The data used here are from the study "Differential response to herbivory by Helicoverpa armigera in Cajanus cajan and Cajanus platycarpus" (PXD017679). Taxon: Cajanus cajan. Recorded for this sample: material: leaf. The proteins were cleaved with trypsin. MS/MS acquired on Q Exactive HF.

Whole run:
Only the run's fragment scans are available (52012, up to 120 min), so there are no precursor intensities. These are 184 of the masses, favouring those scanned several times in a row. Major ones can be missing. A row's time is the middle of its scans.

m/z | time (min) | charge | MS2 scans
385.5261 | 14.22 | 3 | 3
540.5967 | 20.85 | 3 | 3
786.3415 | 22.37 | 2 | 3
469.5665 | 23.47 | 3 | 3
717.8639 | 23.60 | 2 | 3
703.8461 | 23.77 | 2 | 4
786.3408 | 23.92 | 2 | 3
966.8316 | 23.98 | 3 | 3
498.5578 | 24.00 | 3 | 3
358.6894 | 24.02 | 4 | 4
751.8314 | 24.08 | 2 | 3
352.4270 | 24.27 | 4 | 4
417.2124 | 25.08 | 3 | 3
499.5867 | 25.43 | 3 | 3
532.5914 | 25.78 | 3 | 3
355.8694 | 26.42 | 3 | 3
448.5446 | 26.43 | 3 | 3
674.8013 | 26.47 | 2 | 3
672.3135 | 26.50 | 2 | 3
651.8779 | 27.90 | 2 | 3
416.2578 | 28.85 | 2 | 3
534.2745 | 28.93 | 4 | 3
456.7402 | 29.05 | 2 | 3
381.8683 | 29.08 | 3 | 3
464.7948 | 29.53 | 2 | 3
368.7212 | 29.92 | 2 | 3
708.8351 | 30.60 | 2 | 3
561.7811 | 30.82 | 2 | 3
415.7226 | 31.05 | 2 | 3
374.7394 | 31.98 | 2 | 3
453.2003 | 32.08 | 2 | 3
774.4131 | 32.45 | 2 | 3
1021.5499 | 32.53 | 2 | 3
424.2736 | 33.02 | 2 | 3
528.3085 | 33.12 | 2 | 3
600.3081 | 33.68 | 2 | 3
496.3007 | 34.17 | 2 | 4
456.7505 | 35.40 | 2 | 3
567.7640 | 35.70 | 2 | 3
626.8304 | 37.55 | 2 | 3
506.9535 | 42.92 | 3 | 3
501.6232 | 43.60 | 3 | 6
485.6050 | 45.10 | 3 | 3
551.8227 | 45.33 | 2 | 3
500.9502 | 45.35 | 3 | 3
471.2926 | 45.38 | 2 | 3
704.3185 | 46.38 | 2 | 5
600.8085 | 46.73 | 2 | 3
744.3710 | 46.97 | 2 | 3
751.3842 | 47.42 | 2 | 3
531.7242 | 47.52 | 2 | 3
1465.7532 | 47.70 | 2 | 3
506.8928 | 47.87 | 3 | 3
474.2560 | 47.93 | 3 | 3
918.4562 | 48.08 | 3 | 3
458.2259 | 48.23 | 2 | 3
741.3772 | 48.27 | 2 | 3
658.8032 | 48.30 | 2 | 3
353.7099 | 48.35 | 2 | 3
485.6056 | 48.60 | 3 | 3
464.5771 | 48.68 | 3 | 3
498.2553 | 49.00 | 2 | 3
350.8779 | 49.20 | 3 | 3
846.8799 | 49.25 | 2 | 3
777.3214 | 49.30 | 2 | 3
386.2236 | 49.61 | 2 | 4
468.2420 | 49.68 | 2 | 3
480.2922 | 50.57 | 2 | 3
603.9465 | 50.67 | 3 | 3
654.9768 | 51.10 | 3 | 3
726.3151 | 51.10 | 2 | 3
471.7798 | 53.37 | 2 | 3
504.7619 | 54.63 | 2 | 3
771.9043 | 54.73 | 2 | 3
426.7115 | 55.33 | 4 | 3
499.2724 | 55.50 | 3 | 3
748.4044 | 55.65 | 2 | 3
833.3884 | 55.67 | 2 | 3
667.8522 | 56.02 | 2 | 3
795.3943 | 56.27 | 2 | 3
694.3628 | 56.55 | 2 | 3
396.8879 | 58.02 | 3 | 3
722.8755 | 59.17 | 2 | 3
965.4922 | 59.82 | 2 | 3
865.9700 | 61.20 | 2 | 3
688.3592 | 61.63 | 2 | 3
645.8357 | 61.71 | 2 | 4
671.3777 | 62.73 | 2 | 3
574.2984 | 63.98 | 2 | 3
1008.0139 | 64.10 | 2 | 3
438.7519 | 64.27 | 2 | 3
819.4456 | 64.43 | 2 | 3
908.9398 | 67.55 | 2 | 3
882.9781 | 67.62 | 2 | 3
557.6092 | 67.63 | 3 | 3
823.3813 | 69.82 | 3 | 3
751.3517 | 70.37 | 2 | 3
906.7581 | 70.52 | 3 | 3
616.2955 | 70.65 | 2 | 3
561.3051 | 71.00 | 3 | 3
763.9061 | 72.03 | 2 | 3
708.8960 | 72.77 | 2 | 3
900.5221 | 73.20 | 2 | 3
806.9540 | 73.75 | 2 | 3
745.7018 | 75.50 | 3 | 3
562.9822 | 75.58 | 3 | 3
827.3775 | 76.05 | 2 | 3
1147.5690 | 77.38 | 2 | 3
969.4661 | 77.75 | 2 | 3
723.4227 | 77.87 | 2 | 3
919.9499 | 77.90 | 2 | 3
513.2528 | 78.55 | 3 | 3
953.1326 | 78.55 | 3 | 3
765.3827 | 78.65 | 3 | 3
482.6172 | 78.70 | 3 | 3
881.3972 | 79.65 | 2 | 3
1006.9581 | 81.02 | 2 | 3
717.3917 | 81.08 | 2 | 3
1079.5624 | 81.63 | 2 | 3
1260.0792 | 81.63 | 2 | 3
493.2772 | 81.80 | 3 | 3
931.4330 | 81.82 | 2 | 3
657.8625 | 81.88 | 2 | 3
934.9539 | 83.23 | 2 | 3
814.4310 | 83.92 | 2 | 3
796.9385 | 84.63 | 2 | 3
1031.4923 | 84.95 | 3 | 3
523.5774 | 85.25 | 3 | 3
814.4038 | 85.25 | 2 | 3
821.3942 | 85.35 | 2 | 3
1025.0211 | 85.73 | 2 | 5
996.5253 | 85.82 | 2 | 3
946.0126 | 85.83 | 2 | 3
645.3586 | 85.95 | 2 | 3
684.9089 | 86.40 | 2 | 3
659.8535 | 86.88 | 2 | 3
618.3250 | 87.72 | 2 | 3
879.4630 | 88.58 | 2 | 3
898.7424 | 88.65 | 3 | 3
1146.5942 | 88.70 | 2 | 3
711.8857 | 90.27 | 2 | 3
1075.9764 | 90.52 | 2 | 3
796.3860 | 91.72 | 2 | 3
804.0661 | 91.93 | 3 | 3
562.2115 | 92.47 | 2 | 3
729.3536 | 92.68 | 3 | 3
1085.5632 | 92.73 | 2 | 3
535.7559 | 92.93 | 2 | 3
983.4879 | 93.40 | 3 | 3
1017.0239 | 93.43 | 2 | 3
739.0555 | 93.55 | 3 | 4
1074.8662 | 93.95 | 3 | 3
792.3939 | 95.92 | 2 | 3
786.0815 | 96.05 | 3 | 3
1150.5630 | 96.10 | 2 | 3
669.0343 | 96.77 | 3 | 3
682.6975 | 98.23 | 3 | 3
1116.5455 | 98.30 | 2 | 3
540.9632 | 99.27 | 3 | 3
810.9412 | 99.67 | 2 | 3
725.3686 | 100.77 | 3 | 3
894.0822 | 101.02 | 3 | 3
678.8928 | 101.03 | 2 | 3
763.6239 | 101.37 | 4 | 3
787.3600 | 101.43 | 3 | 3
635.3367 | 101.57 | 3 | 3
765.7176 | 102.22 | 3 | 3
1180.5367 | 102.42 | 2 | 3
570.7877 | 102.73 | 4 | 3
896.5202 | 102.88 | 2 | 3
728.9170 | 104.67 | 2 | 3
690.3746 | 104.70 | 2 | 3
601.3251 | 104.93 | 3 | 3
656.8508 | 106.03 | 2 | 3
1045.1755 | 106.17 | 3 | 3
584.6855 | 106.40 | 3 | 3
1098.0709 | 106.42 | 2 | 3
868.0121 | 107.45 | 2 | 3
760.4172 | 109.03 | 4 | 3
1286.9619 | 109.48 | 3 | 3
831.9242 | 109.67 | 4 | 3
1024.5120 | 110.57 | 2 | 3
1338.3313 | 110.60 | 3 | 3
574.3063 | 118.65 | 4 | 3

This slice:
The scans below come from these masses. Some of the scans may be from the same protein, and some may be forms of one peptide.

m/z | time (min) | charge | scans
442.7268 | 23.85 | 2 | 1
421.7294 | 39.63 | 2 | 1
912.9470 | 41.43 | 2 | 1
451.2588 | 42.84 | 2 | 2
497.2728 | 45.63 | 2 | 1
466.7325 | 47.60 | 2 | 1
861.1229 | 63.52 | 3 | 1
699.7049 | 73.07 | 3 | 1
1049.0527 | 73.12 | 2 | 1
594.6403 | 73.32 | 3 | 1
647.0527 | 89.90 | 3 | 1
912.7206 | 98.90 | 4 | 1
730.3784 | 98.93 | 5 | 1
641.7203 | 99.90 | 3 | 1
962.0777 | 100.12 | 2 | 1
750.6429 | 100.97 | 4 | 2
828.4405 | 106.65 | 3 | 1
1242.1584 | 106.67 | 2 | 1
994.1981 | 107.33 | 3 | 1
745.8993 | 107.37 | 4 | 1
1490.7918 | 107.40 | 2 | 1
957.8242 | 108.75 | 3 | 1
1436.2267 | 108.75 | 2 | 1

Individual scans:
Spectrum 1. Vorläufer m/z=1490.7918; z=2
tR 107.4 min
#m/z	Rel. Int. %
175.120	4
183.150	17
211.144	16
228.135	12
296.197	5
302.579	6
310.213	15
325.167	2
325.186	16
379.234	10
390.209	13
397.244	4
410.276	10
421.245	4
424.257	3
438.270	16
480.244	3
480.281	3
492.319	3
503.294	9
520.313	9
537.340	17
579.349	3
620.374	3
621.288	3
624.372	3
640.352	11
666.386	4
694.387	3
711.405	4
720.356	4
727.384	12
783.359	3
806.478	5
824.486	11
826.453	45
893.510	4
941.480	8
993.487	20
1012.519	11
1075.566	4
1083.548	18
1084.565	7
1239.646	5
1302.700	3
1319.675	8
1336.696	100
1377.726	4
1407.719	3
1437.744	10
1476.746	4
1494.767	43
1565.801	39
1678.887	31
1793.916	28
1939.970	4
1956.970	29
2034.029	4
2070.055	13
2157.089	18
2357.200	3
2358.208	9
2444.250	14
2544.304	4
Assigned peaks: 175.120 y(1), 183.150 internal PL-CO, 211.144 internal PL, 228.135 b(2), 310.213 internal PLV, 325.186 b(3), 390.209 y(3), 397.244 internal PLVS, 410.276 a(4), 421.245 b(4)-NH3, 424.257 internal NPLV, 438.270 b(4), 503.294 y(4), 520.313 b(5)-NH3, 537.340 b(5), 624.372 b(6), 640.352 y(5), 711.405 b(7), 727.384 y(6), 806.478 b(8)-H2O, 824.486 b(8), 826.453 y(7), 893.510 b(9)-H2O, 941.480 y(8), 1012.519 y(9), 1083.548 y(10), 1239.646 y(12), 1302.700 b(12), 1319.675 y(13)-NH3, 1336.696 y(13), 1437.744 y(14), 1476.746 y(15)-H2O, 1494.767 y(15), 1565.801 y(16), 1678.887 y(17), 1793.916 y(18), 1939.970 y(19)-NH3, 1956.970 y(19), 2070.055 y(20), 2157.089 y(21), 2357.200 y(23), 2358.208 y(23) 13C, 2444.250 y(24)
Top candidate: LNPLVSSLSLYDIAGTPGVAADVSHINTR
Confidence: 0.99
Protein: Malate dehydrogenase (KK1_014685, A0A151SWU6)

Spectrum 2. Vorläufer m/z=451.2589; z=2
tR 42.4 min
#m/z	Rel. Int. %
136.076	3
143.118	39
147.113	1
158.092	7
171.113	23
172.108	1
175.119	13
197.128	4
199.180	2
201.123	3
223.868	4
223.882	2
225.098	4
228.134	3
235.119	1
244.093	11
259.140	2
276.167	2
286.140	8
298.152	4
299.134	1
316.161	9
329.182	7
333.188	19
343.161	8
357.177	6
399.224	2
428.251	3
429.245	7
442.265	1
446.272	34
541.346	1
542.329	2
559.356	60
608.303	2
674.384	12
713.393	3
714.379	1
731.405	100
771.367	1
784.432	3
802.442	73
Assigned peaks: 143.118 a(2), 158.092 y(1)-NH3, 171.113 b(2), 175.119 y(1), 286.140 b(3), 316.161 y(3)-NH3, 333.188 y(3), 399.224 internal IDVA, 429.245 y(4)-NH3, 446.272 y(4), 713.393 y(7)-H2O, 714.379 y(7)-NH3, 731.405 y(7)
Top candidate: GIDVAIASR
Confidence: 0.80
Protein: Magnesium-dependent phosphatase 1 (KK1_017641, A0A151T7R5), if the peptide is right

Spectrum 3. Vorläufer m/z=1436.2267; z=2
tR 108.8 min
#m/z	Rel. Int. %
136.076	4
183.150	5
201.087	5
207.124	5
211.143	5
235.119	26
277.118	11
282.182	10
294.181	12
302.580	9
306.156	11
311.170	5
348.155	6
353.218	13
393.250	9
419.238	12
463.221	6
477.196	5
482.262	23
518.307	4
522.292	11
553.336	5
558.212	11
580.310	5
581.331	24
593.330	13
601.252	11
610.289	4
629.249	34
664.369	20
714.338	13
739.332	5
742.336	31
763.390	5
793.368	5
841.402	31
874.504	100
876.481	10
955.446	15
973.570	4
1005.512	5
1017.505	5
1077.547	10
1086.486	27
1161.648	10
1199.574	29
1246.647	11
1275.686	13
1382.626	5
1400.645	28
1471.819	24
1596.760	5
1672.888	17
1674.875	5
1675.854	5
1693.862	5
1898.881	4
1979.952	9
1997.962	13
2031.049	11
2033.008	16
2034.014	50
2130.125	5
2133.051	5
Assigned peaks: 136.076 imm(Y), 183.150 internal PI-CO, 201.087 internal AE, 207.124 internal PH-CO, 211.143 internal PI, 235.119 internal PH, 282.182 internal PIA, 294.181 y(2), 306.156 internal PHA, 311.170 internal NPV, 353.218 internal PIAA, 393.250 y(3), 419.238 internal PHAL, 482.262 internal PIAAE, 518.307 internal PHALV, 522.292 y(4), 558.212 b(4), 581.331 internal PIAAEV, 593.330 y(5), 601.252 a(5), 629.249 b(5), 664.369 y(6), 714.338 a(6), 742.336 b(6), 841.402 b(7), 874.504 y(8), 955.446 b(8), 973.570 y(9), 1086.486 b(9), 1161.648 y(11), 1199.574 b(10), 1275.686 y(12), 1382.626 b(12)-H2O, 1400.645 b(12), 1471.819 y(14), 1596.760 b(14), 1672.888 y(16), 1898.881 b(17), 1979.952 b(18)-H2O, 1997.962 b(18), 2031.049 y(19), 2130.125 y(20)
Top candidate: YC(cam)PHALVNMISNPVNSTVPIAAEVFK
Confidence: 0.99
Protein: Malate dehydrogenase (KK1_014685, A0A151SWU6)

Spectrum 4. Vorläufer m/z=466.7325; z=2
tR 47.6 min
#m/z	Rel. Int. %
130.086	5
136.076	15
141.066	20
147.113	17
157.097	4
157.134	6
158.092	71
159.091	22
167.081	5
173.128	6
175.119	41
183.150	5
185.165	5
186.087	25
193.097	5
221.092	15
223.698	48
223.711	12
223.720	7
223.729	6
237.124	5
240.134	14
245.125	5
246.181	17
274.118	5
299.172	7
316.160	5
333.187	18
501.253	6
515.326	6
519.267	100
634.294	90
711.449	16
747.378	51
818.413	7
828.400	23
Assigned peaks: 158.092 a(2), 159.091 imm(W), 175.119 y(1), 186.087 b(2), 245.125 y(2)-NH3, 299.172 b(3), 316.160 y(3)-NH3, 333.187 y(3), 501.253 y(4)-H2O, 519.267 y(4), 634.294 y(5), 747.378 y(6), 818.413 y(7)
Top candidate: NAIDWASR
Confidence: 0.99
Protein: NAD(P)H dehydrogenase (quinone) (KK1_015216, A0A151SY91)

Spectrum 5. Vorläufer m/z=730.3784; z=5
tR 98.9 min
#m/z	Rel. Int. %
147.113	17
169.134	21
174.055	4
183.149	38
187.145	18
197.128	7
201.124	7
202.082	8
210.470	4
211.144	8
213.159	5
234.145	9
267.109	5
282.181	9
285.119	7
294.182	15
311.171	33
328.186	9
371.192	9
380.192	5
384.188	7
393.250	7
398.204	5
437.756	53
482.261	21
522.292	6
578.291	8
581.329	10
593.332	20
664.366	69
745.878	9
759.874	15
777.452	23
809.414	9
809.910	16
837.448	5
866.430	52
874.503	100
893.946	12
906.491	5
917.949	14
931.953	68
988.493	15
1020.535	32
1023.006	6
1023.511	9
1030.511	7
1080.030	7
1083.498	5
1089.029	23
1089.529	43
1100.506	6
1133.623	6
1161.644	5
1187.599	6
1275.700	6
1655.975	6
Compared with scan 3, this peptide measures about 776.42 Da heavier. Shared peaks include that scan's y(2), y(3), y(4), y(5), y(6), y(8), y(11) and y(12).
Assigned peaks: 147.113 y(1), 183.149 internal PI-CO, 187.145 a(2), 197.128 y(3)²⁺, 201.124 internal IS, 202.082 internal SN, 211.144 internal PI, 213.159 internal LV, 282.181 internal PIA, 294.182 y(2), 311.171 internal NPV, 371.192 internal AAEV, 393.250 y(3), 398.204 internal SNPV, 437.756 y(8)²⁺, 482.261 internal PIAAE, 522.292 y(4), 581.329 y(11)²⁺, 593.332 y(5), 664.366 y(6), 759.874 b(14)²⁺, 777.452 y(7), 809.414 b(15)²⁺, 809.910 b(15)²⁺ 13C, 866.430 b(16)²⁺, 874.503 y(8), 931.953 b(17)²⁺, 988.493 b(18)²⁺, 1023.006 b(19)-H2O²⁺, 1023.511 b(19)-H2O²⁺ 13C, 1080.030 b(20)-H2O²⁺, 1089.029 b(20)²⁺, 1089.529 b(20)²⁺ 13C, 1161.644 y(11), 1275.700 y(12)
Top candidate: TLCTAISKYCPH(ox)ALVNMISNPVNSTVPIAAEVFK
Confidence: 0.70
Next best: TLCTAISKYCP(ox)HALVNMISNPVNSTVPIAAEVFK (0.20)
The site of the modification is ambiguous.
Protein: Malate dehydrogenase (KK1_014685, A0A151SWU6)

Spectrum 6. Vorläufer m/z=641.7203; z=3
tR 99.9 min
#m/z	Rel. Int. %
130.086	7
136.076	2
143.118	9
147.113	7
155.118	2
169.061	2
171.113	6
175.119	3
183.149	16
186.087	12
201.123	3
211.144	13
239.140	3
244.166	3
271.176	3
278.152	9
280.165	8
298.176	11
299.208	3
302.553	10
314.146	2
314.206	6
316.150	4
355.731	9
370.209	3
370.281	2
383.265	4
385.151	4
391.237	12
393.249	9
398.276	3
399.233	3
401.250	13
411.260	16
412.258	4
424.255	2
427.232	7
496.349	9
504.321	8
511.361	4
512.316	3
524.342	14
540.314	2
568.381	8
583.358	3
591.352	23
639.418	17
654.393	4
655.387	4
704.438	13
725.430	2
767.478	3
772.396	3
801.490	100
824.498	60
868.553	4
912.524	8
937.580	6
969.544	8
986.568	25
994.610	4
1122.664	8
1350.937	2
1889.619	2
Assigned peaks: 130.086 y(1)-NH3, 143.118 internal VA-CO, 147.113 y(1), 171.113 internal VA, 186.087 internal GQ, 201.123 internal LS, 211.144 b(2)-NH3, 278.152 y(2), 280.165 internal PLS-H2O, 298.176 internal PLS, 299.208 b(3), 314.206 internal LSL, 355.731 b(8)²⁺, 370.281 a(4), 383.265 internal VAVL, 391.237 y(3), 398.276 b(4), 401.250 y(7)²⁺, 411.260 internal PLSL, 504.321 y(4), 511.361 b(5), 524.342 internal PLSLL, 568.381 b(6), 591.352 y(5), 639.418 b(7), 655.387 internal PLSLLM, 704.438 y(6), 767.478 b(9), 801.490 y(7), 824.498 b(10), 912.524 y(8)-NH3, 937.580 b(11), 969.544 y(9)-NH3, 986.568 y(9), 994.610 b(12), 1122.664 b(13)
Top candidate: KVAVLGAAGGIGQPLSLLMK
Confidence: 0.99
Protein: Malate dehydrogenase (KK1_014685, A0A151SWU6)

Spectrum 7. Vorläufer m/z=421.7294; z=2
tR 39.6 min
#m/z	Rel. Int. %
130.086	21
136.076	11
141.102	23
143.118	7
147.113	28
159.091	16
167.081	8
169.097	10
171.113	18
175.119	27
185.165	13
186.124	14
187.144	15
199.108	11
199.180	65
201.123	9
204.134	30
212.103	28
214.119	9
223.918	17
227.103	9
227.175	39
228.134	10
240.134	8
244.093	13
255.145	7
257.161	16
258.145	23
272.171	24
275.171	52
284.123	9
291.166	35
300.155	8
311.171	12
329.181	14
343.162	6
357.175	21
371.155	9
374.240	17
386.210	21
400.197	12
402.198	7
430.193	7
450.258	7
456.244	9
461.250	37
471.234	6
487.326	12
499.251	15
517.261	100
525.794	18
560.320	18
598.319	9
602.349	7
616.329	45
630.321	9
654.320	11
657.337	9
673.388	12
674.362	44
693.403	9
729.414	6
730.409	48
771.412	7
Assigned peaks: 130.086 y(1)-NH3, 141.102 a(2), 147.113 y(1), 159.091 imm(W), 169.097 b(2), 186.124 y(2)-H2O, 204.134 y(2), 255.145 a(3), 257.161 y(3)-H2O, 258.145 y(3)-NH3, 275.171 y(3), 311.171 internal PNV, 386.210 y(7)²⁺, 400.197 internal NVW, 461.250 y(4), 471.234 internal NVWA, 560.320 y(5), 657.337 y(6)-NH3, 674.362 y(6), 771.412 y(7)
Top candidate: APNVWAGK
Confidence: 0.99
Protein: NAD(P)H dehydrogenase (quinone) (KK1_015216, A0A151SY91)

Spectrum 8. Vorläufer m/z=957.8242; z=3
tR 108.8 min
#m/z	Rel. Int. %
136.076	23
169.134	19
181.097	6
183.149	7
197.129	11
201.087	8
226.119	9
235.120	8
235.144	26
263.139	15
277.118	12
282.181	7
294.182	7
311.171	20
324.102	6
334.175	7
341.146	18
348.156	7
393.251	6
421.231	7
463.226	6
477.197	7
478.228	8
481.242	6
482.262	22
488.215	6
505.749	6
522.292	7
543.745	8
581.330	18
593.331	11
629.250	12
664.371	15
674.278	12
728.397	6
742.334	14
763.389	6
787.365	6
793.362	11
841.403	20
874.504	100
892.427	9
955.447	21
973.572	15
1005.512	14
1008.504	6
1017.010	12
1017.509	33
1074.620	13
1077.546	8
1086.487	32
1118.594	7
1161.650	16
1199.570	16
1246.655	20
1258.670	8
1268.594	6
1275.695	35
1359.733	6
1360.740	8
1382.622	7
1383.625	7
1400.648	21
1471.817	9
The same neutral mass as scan 3, in a different charge state and at about the same time. Shared peaks include scan 3's y(4), y(5), y(6), y(8), y(9), y(11), y(12) and y(14).
Assigned peaks: 136.076 imm(Y), 197.129 y(3)²⁺, 201.087 internal AE, 235.120 internal PH, 282.181 internal PIA, 294.182 y(2), 311.171 internal NPV, 324.102 b(2), 393.251 y(3), 478.228 b(8)²⁺, 482.262 internal PIAAE, 522.292 y(4), 543.745 b(9)²⁺, 581.330 y(11)²⁺, 593.331 y(5), 629.250 b(5), 664.371 y(6), 742.334 b(6), 841.403 b(7), 874.504 y(8), 955.447 b(8), 973.572 y(9), 1074.620 y(10), 1086.487 b(9), 1161.650 y(11), 1199.570 b(10), 1258.670 y(12)-NH3, 1268.594 b(11)-H2O, 1275.695 y(12), 1383.625 b(12)-NH3, 1400.648 b(12), 1471.817 y(14)
Top candidate: YC(cam)PHALVNMISNPVNSTVPIAAEVFK
Confidence: 0.99
Protein: Malate dehydrogenase (KK1_014685, A0A151SWU6)

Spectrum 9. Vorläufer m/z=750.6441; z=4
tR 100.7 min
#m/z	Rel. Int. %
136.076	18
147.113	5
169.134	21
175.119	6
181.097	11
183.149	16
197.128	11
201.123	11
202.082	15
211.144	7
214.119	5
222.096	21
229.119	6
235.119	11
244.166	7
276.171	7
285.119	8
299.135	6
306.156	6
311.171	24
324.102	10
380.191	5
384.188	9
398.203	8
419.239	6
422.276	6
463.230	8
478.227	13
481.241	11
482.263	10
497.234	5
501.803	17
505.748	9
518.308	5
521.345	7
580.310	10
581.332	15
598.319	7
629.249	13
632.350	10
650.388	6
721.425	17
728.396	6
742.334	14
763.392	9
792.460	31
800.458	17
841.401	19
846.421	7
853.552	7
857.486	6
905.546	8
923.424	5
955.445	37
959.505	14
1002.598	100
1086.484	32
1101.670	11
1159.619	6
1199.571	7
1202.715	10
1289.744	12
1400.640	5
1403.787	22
Compared with scan 8, the neutral mass is about 128.10 Da heavier. Recurring here: scan 8's b(5), b(6), b(7), b(8), b(8)²⁺, b(9), b(10) and b(12). Moved by the same mass: that scan's y(2) to 422.276 (y(3) here), y(3) to 521.345 (y(4) here), y(4) to 650.388 (y(5) here), y(5) to 721.425 (y(6) here), y(6) to 792.460 (y(7) here).
Assigned peaks: 136.076 imm(Y), 147.113 y(1), 169.134 internal PV-CO, 183.149 internal PI-CO, 197.128 internal PV, 201.123 internal IS, 202.082 internal SN, 211.144 internal PI, 214.119 internal VN, 229.119 internal EV, 235.119 internal PH, 276.171 internal FK, 299.135 internal SNP, 306.156 internal PHA, 311.171 internal NPV, 324.102 b(2), 398.203 internal SNPV, 419.239 internal PHAL, 422.276 y(3), 478.227 b(8)²⁺, 482.263 internal PIAAE, 501.803 y(9)²⁺, 518.308 internal PHALV, 521.345 y(4), 581.332 internal PIAAEV, 598.319 internal PVNSTV, 629.249 b(5), 632.350 internal PHALVN, 650.388 y(5), 721.425 y(6), 742.334 b(6), 792.460 y(7), 800.458 y(15)²⁺, 841.401 b(7), 857.486 y(16)²⁺, 905.546 y(8), 955.445 b(8), 1002.598 y(9), 1086.484 b(9), 1101.670 y(10), 1199.571 b(10), 1202.715 y(11), 1289.744 y(12), 1400.640 b(12), 1403.787 y(13)
Top candidate: YC(cam)PHALVNMISNPVNSTVPIAAEVFKK
Confidence: 0.99
Protein: Malate dehydrogenase (KK1_014685, A0A151SWU6)

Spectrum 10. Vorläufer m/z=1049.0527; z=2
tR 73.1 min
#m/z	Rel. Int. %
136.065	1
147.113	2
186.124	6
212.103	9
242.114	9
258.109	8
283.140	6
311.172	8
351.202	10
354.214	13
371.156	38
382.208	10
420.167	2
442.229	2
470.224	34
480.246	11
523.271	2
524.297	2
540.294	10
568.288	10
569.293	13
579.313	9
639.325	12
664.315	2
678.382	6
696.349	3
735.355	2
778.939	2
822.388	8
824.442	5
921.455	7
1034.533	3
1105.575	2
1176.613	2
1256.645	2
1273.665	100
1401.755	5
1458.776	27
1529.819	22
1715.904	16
Relative to scan 7, the neutral mass is about 1254.65 Da heavier. Shifted by that mass: scan 7's y(1) to 1401.755 (y(16) here), y(2) to 1458.776 (y(17) here), y(3) to 1529.819 (y(18) here), y(4) to 1715.904 (y(19) here).
Assigned peaks: 186.124 internal GK, 212.103 internal PN, 283.140 b(3), 311.172 internal PNV, 354.214 a(4), 382.208 b(4), 540.294 a(5), 568.288 b(5), 639.325 b(6), 664.315 y(8), 696.349 b(7), 735.355 y(9), 822.388 y(10), 824.442 b(8), 921.455 y(11), 1034.533 y(12), 1105.575 y(13), 1176.613 y(14), 1256.645 y(15)-NH3, 1273.665 y(15), 1401.755 y(16), 1458.776 y(17), 1529.819 y(18), 1715.904 y(19)
Top candidate: APNVWAGKPAAIVSAGGGFGGGR
Confidence: 0.99
Protein: NAD(P)H dehydrogenase (quinone) (KK1_015216, A0A151SY91)

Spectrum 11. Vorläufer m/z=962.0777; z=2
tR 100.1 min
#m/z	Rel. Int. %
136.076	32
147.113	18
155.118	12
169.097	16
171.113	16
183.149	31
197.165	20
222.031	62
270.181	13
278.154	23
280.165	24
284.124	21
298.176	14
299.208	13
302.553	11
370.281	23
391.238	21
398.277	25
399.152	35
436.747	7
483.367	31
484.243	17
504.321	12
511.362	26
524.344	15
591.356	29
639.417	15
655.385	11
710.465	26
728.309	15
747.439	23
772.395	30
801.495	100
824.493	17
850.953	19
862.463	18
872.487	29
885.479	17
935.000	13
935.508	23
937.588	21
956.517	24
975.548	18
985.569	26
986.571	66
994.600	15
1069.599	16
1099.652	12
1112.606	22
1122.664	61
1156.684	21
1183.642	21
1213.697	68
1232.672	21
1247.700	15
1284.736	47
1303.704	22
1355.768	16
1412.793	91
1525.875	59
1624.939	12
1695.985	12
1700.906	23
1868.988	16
The same neutral mass as scan 6, in a different charge state and at about the same time. Recurring here: scan 6's b(13), y(1), y(2), y(3), y(4), y(5), y(7) and y(9).
Assigned peaks: 147.113 y(1), 171.113 internal VA, 270.181 internal VAV, 278.154 y(2), 280.165 internal PLS-H2O, 298.176 internal PLS, 299.208 b(3), 370.281 a(4), 391.238 y(3), 398.277 b(4), 483.367 a(5), 504.321 y(4), 511.362 b(5), 524.344 internal PLSLL, 591.356 y(5), 639.417 b(7), 655.385 internal PLSLLM, 710.465 b(8), 801.495 y(7), 824.493 b(10), 937.588 b(11), 986.571 y(9), 994.600 b(12), 1099.652 y(10), 1122.664 b(13), 1156.684 y(11), 1213.697 y(12), 1284.736 y(13), 1355.768 y(14), 1412.793 y(15), 1525.875 y(16), 1624.939 y(17), 1695.985 y(18)
Top candidate: KVAVLGAAGGIGQPLSLLMK
Confidence: 0.99
Protein: Malate dehydrogenase (KK1_014685, A0A151SWU6)

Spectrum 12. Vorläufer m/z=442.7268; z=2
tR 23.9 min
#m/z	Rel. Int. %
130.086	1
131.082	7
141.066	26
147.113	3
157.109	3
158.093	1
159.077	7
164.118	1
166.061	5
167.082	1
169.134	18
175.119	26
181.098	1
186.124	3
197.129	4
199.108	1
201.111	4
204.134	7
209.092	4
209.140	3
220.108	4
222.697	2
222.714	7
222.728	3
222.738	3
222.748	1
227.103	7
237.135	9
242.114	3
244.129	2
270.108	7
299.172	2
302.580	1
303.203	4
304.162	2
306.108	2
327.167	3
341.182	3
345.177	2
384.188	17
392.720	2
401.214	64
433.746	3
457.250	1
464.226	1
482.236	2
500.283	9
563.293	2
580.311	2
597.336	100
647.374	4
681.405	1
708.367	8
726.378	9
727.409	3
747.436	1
Assigned peaks: 131.082 a(2), 141.066 b(2)-H2O, 157.109 y(1)-H2O, 158.093 y(1)-NH3, 159.077 b(2), 169.134 internal PV-CO, 175.119 y(1), 197.129 internal PV, 199.108 internal EP-CO, 209.092 internal EP-H2O, 227.103 internal EP, 270.108 b(3)-H2O, 299.172 y(5)²⁺, 304.162 y(2), 384.188 y(3)-NH3, 401.214 y(3), 500.283 y(4), 580.311 y(5)-NH3, 597.336 y(5), 708.367 y(6)-H2O, 726.378 y(6)
Top candidate: GTEPVPER
Confidence: 0.99
Protein: Malate dehydrogenase (KK1_014685, A0A151SWU6)

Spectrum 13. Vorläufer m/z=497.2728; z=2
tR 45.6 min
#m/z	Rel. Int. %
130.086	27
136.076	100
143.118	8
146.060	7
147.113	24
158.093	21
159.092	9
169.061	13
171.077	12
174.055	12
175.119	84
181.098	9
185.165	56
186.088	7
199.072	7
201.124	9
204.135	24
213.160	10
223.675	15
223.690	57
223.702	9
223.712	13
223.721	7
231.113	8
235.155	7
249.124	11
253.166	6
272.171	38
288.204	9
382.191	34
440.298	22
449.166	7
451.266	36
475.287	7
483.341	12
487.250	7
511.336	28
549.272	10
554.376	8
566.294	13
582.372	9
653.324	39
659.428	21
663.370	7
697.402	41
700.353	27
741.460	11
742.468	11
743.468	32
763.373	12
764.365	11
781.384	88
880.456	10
Assigned peaks: 136.076 imm(Y), 158.093 y(1)-NH3, 175.119 y(1), 185.165 a(2), 213.160 b(2), 288.204 y(2), 382.191 y(6)-H2O²⁺, 451.266 y(3), 549.272 y(4)-NH3, 566.294 y(4), 653.324 y(5), 763.373 y(6)-H2O, 764.365 y(6)-NH3, 781.384 y(6), 880.456 y(7)
Top candidate: LVQSDYLR
Confidence: 0.99
Protein: non-specific serine/threonine protein kinase (KK1_010790, A0A151TWT4)

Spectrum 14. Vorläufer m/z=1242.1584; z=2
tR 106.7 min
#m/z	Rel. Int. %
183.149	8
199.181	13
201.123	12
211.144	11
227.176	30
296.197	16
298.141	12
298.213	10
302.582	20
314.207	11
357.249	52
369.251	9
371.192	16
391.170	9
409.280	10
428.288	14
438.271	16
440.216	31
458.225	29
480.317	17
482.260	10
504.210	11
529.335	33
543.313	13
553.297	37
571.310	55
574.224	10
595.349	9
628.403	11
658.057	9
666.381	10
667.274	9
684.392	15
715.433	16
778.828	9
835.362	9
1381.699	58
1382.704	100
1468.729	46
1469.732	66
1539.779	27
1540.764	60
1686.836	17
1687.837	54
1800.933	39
Assigned peaks: 183.149 internal PL-CO, 199.181 a(2), 201.123 internal SI, 211.144 internal PL, 227.176 b(2), 296.197 internal SIL-H2O, 298.213 b(3), 314.207 internal SIL, 357.249 y(3), 369.251 b(4), 371.192 internal LAAD, 428.288 y(4), 504.210 internal PEYN, 529.335 y(5), 543.313 a(6), 553.297 b(6)-H2O, 571.310 b(6), 628.403 y(6), 666.381 b(7)-H2O, 667.274 internal PEYNY, 684.392 b(7), 715.433 y(7), 1381.699 y(12), 1468.729 y(13), 1469.732 y(13) 13C, 1539.779 y(14), 1686.836 y(15)
Top candidate: ILAADSILFASPEYNYSVTAPLK
Confidence: 0.99
Protein: NAD(P)H dehydrogenase (quinone) (KK1_015216, A0A151SY91)

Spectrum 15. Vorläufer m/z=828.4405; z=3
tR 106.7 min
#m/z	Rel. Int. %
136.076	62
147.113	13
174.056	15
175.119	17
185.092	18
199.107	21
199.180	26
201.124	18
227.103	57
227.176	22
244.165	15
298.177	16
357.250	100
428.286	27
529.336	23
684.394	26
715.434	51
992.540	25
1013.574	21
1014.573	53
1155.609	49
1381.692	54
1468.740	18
The same neutral mass as scan 14, in a different charge state and at about the same time. Shared peaks include that scan's b(2), b(7), y(3), y(4), y(5), y(7), y(12) and y(13).
Assigned peaks: 136.076 imm(Y), 147.113 y(1), 185.092 internal SP, 199.107 internal PE-CO, 199.180 a(2), 201.124 internal SI, 227.103 internal PE, 227.176 b(2), 357.250 y(3), 428.286 y(4), 529.336 y(5), 684.394 b(7), 715.434 y(7), 992.540 y(9), 1155.609 y(10), 1381.692 y(12), 1468.740 y(13)
Top candidate: ILAADSILFASPEYNYSVTAPLK
Confidence: 0.99
Protein: NAD(P)H dehydrogenase (quinone) (KK1_015216, A0A151SY91)

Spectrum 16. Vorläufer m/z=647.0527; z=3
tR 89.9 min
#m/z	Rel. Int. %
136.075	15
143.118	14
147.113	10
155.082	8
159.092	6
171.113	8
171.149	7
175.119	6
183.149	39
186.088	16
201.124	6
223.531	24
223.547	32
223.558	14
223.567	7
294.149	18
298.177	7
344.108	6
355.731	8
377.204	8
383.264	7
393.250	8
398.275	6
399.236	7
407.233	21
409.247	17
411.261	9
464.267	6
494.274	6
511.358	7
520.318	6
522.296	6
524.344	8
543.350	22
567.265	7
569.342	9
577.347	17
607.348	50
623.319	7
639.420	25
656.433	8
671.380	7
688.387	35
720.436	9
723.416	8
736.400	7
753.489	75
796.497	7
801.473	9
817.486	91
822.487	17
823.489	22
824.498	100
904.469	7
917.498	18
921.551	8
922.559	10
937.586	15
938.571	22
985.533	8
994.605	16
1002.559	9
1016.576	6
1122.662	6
Against scan 11, the neutral mass is about 16.00 Da heavier. Recurring here: scan 11's b(4), b(5), b(7), b(10), b(11), b(12), b(13) and y(1). Shifted by that mass: scan 11's y(2) to 294.149, y(3) to 407.233, y(4) to 520.318, y(5) to 607.348, y(7) to 817.486.
Assigned peaks: 143.118 internal VA-CO, 147.113 y(1), 171.113 internal VA, 186.088 internal GQ, 201.124 internal LS, 294.149 y(2), 298.177 internal PLS, 355.731 b(8)²⁺, 383.264 internal VAVL, 398.275 b(4), 407.233 y(3), 409.247 y(7)²⁺, 411.261 internal PLSL, 464.267 y(8)-H2O²⁺, 511.358 b(5), 520.318 y(4), 524.344 internal PLSLL, 543.350 y(5)-CH4SO, 607.348 y(5), 639.420 b(7), 656.433 y(6)-CH4SO, 671.380 internal PLSLLM(ox), 720.436 y(6), 753.489 y(7)-CH4SO, 817.486 y(7), 824.498 b(10), 937.586 b(11), 938.571 y(9)-CH4SO, 985.533 y(9)-NH3, 994.605 b(12), 1002.559 y(9), 1122.662 b(13)
Top candidate: KVAVLGAAGGIGQPLSLLM(ox)K
Confidence: 0.99
Protein: Malate dehydrogenase (KK1_014685, A0A151SWU6)

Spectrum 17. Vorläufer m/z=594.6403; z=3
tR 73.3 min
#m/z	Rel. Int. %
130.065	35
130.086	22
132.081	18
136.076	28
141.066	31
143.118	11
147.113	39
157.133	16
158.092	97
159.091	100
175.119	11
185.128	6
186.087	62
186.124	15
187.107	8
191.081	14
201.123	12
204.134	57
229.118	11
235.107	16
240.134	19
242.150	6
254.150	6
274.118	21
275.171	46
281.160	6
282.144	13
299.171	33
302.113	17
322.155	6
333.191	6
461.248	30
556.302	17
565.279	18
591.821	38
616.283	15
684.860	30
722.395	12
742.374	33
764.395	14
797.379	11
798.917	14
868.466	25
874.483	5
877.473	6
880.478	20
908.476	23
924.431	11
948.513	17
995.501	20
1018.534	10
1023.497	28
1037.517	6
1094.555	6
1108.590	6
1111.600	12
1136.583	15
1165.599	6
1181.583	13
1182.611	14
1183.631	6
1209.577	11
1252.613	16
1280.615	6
Assigned peaks: 130.086 y(1)-NH3, 147.113 y(1), 157.133 internal AI-CO, 158.092 a(2), 159.091 imm(W), 185.128 internal AI, 186.087 b(2), 186.124 y(2)-H2O, 187.107 y(2)-NH3, 201.123 internal ID-CO, 204.134 y(2), 229.118 internal ID, 274.118 internal DW-CO, 275.171 y(3), 281.160 b(3)-H2O, 282.144 b(3)-NH3, 299.171 b(3), 302.113 internal DW, 461.248 y(4), 556.302 y(10)²⁺, 591.821 y(11)²⁺, 684.860 y(12)²⁺, 742.374 y(13)²⁺, 798.917 y(14)²⁺, 868.466 y(8), 1111.600 y(10), 1165.599 y(11)-NH3
Top candidate: NAIDWASRPPNVWAGK
Confidence: 0.99
Protein: NAD(P)H dehydrogenase (quinone) (KK1_015216, A0A151SY91)

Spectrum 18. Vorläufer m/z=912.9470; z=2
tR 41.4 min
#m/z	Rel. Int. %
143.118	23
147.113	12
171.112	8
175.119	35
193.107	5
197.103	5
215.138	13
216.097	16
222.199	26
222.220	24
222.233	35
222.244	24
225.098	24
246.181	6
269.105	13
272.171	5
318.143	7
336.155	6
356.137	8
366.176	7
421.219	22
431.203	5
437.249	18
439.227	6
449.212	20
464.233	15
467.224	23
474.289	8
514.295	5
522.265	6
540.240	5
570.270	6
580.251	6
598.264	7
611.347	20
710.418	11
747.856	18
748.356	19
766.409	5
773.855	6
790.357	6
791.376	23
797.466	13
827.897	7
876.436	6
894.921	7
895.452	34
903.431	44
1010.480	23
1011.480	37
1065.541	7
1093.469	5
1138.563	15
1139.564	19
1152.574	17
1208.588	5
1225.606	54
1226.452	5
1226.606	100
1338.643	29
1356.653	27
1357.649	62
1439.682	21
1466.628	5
Assigned peaks: no ion series assigned
Top candidate: none found
Some peaks fit a peptide that may have been co-isolated: ELSHMSKDETVEYVR (2+, m/z 911.94): 175.119 y(1), 437.249 y(3), 467.224 b(4), 598.264 b(5), 766.409 y(6), 895.452 y(7), 1010.480 y(8), 1225.606 y(10), 1356.653 y(11)

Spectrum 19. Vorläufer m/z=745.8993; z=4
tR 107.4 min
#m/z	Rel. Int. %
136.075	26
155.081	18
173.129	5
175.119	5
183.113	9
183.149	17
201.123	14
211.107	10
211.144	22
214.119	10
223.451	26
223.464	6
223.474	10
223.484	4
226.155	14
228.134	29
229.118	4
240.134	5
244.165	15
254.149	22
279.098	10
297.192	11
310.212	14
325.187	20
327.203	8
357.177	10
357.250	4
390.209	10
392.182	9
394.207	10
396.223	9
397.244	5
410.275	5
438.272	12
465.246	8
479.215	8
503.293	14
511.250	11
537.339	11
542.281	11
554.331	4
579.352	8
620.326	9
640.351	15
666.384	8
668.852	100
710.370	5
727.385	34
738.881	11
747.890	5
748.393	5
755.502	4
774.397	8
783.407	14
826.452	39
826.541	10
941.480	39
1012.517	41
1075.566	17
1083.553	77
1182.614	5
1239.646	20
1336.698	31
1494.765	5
Same neutral mass as scan 1, in a different charge state and at about the same time. Recurring here: scan 1's y(6), y(7), y(8), y(9), y(10), y(12), y(13) and y(15).
Assigned peaks: 136.075 imm(Y), 155.081 internal PG, 173.129 internal SL-CO, 175.119 y(1), 183.113 internal SL-H2O, 183.149 internal PL-CO, 201.123 internal SL, 211.107 b(2)-NH3, 211.144 internal PL, 228.134 b(2), 229.118 internal DI, 254.149 internal PGV, 279.098 internal YD, 297.192 a(3), 310.212 internal PLV, 325.187 b(3), 357.177 internal DIAG, 390.209 y(3), 392.182 internal LYD, 396.223 internal PGVAA, 397.244 internal PLVS, 410.275 a(4), 438.272 b(4), 479.215 internal SLYD, 503.293 y(4), 511.250 internal PGVAAD, 537.339 b(5), 542.281 y(10)²⁺, 620.326 y(12)²⁺, 640.351 y(5), 668.852 y(13)²⁺, 727.385 y(6), 738.881 y(15)-H2O²⁺, 747.890 y(15)²⁺, 748.393 y(15)²⁺ 13C, 774.397 y(16)-H2O²⁺, 783.407 y(16)²⁺, 826.452 y(7), 941.480 y(8), 1012.517 y(9), 1083.553 y(10), 1182.614 y(11), 1239.646 y(12), 1336.698 y(13), 1494.765 y(15)
Top candidate: LNPLVSSLSLYDIAGTPGVAADVSHINTR
Confidence: 0.99
Protein: Malate dehydrogenase (KK1_014685, A0A151SWU6)

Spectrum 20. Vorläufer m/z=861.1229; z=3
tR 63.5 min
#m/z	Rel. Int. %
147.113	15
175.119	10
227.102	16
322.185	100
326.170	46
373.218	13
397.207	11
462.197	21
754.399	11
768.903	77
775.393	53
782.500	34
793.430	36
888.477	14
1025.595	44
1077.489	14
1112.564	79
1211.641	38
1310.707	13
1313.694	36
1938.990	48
Assigned peaks: no ion series assigned
Top candidate: no confident match

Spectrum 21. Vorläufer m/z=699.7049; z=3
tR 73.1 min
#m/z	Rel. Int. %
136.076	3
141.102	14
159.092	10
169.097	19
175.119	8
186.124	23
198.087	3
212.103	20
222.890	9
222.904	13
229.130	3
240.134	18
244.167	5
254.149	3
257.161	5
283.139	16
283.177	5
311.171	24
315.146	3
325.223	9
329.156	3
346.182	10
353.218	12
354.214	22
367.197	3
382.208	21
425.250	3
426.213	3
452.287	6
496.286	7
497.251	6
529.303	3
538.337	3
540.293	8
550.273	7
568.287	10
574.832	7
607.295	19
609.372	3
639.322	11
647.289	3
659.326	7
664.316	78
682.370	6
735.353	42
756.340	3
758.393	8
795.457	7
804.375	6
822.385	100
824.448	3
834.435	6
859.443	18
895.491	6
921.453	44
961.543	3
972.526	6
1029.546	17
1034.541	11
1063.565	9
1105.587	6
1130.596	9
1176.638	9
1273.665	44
Same neutral mass as scan 10, at another charge and at about the same time. Recurring here: that scan's b(6), b(8), y(8), y(9), y(10), y(11), y(12) and y(15).
Assigned peaks: 141.102 a(2), 159.092 imm(W), 169.097 b(2), 175.119 y(1), 186.124 internal GK, 212.103 internal PN, 240.134 internal PAA, 257.161 internal AGK, 283.139 b(3), 283.177 internal GKP, 311.171 internal PNV, 315.146 internal WAG, 329.156 y(4)-NH3, 346.182 y(4), 353.218 internal PAAI, 354.214 a(4), 382.208 b(4), 452.287 internal PAAIV, 497.251 internal PNVW, 540.293 a(5), 550.273 y(6), 568.287 b(5), 607.295 y(7), 639.322 b(6), 647.289 y(8)-NH3, 664.316 y(8), 735.353 y(9), 804.375 y(10)-H2O, 822.385 y(10), 824.448 b(8), 921.453 y(11), 1034.541 y(12), 1063.565 b(11), 1273.665 y(15)
Top candidate: APNVWAGKPAAIVSAGGGFGGGR
Confidence: 0.99
Protein: NAD(P)H dehydrogenase (quinone) (KK1_015216, A0A151SY91)

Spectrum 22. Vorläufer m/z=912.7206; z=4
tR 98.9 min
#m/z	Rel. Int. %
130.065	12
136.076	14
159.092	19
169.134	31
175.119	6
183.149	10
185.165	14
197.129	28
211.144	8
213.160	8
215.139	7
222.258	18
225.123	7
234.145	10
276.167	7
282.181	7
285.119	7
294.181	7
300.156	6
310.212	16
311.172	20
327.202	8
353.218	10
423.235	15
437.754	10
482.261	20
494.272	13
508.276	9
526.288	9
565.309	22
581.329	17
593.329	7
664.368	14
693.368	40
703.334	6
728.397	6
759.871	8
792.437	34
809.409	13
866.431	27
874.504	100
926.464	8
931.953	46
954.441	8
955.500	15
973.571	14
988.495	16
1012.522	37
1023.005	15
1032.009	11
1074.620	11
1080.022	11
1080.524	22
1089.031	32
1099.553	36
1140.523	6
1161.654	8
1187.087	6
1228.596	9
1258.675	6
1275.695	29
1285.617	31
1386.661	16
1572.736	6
Relative to scan 8, this peptide measures about 776.40 Da heavier. Recurring here: scan 8's y(5), y(6), y(8), y(9), y(10), y(11), y(11)²⁺ and y(12). Moved by the same mass, divided by the ion's charge: scan 8's b(8)²⁺ to 866.431 (b(16)²⁺ here), b(9)²⁺ to 931.953 (b(17)²⁺ here).
Assigned peaks: 136.076 imm(Y), 183.149 internal PI-CO, 185.165 internal LV-CO, 197.129 y(3)²⁺, 211.144 internal PI, 213.160 internal LV, 215.139 b(2), 282.181 internal PIA, 294.181 y(2), 300.156 internal AEV, 310.212 internal VPI, 311.172 internal NPV, 327.202 internal LVN, 353.218 internal PIAA, 437.754 y(8)²⁺, 482.261 internal PIAAE, 581.329 y(11)²⁺, 593.329 y(5), 664.368 y(6), 703.334 b(13)²⁺, 759.871 b(14)²⁺, 809.409 b(15)²⁺, 866.431 b(16)²⁺, 874.504 y(8), 931.953 b(17)²⁺, 973.571 y(9), 988.495 b(18)²⁺, 1023.005 b(19)-H2O²⁺, 1032.009 b(19)²⁺, 1074.620 y(10), 1080.022 b(20)-H2O²⁺, 1080.524 b(20)-NH3²⁺, 1089.031 b(20)²⁺, 1161.654 y(11), 1187.087 b(22)²⁺, 1258.675 y(12)-NH3, 1275.695 y(12)
Top candidate: TLCTAISKYCPH(ox)ALVNMISNPVNSTVPIAAEVFK
Confidence: 0.80
Next best: TLCTAISKYCP(ox)HALVNMISNPVNSTVPIAAEVFK (0.20)
The site of the modification is ambiguous.
Protein: Malate dehydrogenase (KK1_014685, A0A151SWU6)

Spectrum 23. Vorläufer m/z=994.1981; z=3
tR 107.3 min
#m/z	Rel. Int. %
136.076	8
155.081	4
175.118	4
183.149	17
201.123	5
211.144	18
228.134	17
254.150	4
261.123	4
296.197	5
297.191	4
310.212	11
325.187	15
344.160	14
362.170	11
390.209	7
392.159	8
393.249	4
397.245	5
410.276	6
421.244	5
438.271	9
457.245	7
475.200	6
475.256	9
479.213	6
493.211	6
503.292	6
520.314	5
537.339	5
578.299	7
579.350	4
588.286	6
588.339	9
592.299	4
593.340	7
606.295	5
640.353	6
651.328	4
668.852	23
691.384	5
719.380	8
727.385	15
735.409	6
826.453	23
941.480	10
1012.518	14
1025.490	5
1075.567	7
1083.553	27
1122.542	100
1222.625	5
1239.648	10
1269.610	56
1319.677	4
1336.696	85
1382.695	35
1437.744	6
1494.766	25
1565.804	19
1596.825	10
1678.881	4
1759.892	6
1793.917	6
The same neutral mass as scan 1, in a different charge state and at about the same time. Shared peaks include that scan's y(10), y(12), y(13), y(14), y(15), y(16), y(17) and y(18).
Assigned peaks: 136.076 imm(Y), 155.081 internal PG, 175.118 y(1), 183.149 internal PL-CO, 201.123 internal SL, 211.144 internal PL, 228.134 b(2), 254.150 internal PGV, 297.191 a(3), 310.212 internal PLV, 325.187 b(3), 390.209 y(3), 397.245 internal PLVS, 410.276 a(4), 421.244 b(4)-NH3, 438.271 b(4), 479.213 internal SLYD, 503.292 y(4), 520.314 b(5)-NH3, 537.339 b(5), 640.353 y(5), 668.852 y(13)²⁺, 719.380 y(14)²⁺, 727.385 y(6), 826.453 y(7), 941.480 y(8), 1012.518 y(9), 1083.553 y(10), 1222.625 y(24)²⁺, 1239.648 y(12), 1319.677 y(13)-NH3, 1336.696 y(13), 1437.744 y(14), 1494.766 y(15), 1565.804 y(16), 1678.881 y(17), 1793.917 y(18)
Top candidate: LNPLVSSLSLYDIAGTPGVAADVSHINTR
Confidence: 0.99
Protein: Malate dehydrogenase (KK1_014685, A0A151SWU6)

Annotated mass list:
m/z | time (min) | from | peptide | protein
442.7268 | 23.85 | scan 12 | GTEPVPER | Malate dehydrogenase (A0A151SWU6)
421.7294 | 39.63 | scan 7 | APNVWAGK | NAD(P)H dehydrogenase (quinone) (A0A151SY91)
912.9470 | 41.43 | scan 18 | unassigned | -
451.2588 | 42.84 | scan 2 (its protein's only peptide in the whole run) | GIDVAIASR (uncertain) | Magnesium-dependent phosphatase 1 (A0A151T7R5), if the peptide is right (rests on one peptide)
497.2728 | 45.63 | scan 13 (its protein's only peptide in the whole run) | LVQSDYLR | non-specific serine/threonine protein kinase (A0A151TWT4) (rests on one peptide)
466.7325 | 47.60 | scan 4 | NAIDWASR | NAD(P)H dehydrogenase (quinone) (A0A151SY91)
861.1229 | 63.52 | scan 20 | unassigned | -
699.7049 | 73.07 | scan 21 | APNVWAGKPAAIVSAGGGFGGGR | NAD(P)H dehydrogenase (quinone) (A0A151SY91)
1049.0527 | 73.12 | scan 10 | APNVWAGKPAAIVSAGGGFGGGR | NAD(P)H dehydrogenase (quinone) (A0A151SY91)
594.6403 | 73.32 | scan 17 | NAIDWASRPPNVWAGK | NAD(P)H dehydrogenase (quinone) (A0A151SY91)
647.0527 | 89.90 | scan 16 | KVAVLGAAGGIGQPLSLLM(ox)K | Malate dehydrogenase (A0A151SWU6)
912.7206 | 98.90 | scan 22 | TLCTAISKYCPH(ox)ALVNMISNPVNSTVPIAAEVFK (site uncertain) | Malate dehydrogenase (A0A151SWU6)
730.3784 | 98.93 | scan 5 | TLCTAISKYCPH(ox)ALVNMISNPVNSTVPIAAEVFK (site uncertain) | Malate dehydrogenase (A0A151SWU6)
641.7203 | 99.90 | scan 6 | KVAVLGAAGGIGQPLSLLMK | Malate dehydrogenase (A0A151SWU6)
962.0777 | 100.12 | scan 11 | KVAVLGAAGGIGQPLSLLMK | Malate dehydrogenase (A0A151SWU6)
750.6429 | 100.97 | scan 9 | YC(cam)PHALVNMISNPVNSTVPIAAEVFKK | Malate dehydrogenase (A0A151SWU6)
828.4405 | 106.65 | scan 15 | ILAADSILFASPEYNYSVTAPLK | NAD(P)H dehydrogenase (quinone) (A0A151SY91)
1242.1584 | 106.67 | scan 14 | ILAADSILFASPEYNYSVTAPLK | NAD(P)H dehydrogenase (quinone) (A0A151SY91)
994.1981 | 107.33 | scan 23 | LNPLVSSLSLYDIAGTPGVAADVSHINTR | Malate dehydrogenase (A0A151SWU6)
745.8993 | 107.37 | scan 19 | LNPLVSSLSLYDIAGTPGVAADVSHINTR | Malate dehydrogenase (A0A151SWU6)
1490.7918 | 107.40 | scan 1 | LNPLVSSLSLYDIAGTPGVAADVSHINTR | Malate dehydrogenase (A0A151SWU6)
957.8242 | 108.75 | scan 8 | YC(cam)PHALVNMISNPVNSTVPIAAEVFK | Malate dehydrogenase (A0A151SWU6)
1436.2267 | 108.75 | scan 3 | YC(cam)PHALVNMISNPVNSTVPIAAEVFK | Malate dehydrogenase (A0A151SWU6)

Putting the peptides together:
- Scans 1, 3, 5, 6, 8, 9, 11, 12, 16, 19, 22 and 23: 6 peptides of Malate dehydrogenase (KK1_014685, A0A151SWU6). These scans cover residues 27-83 and 127-161 of its 340 residues.
- Scans 4, 7, 10, 14, 15, 17 and 21: 5 peptides of NAD(P)H dehydrogenase (quinone) (KK1_015216, A0A151SY91). These scans cover residues 79-132 and 173-188 of its 269 residues.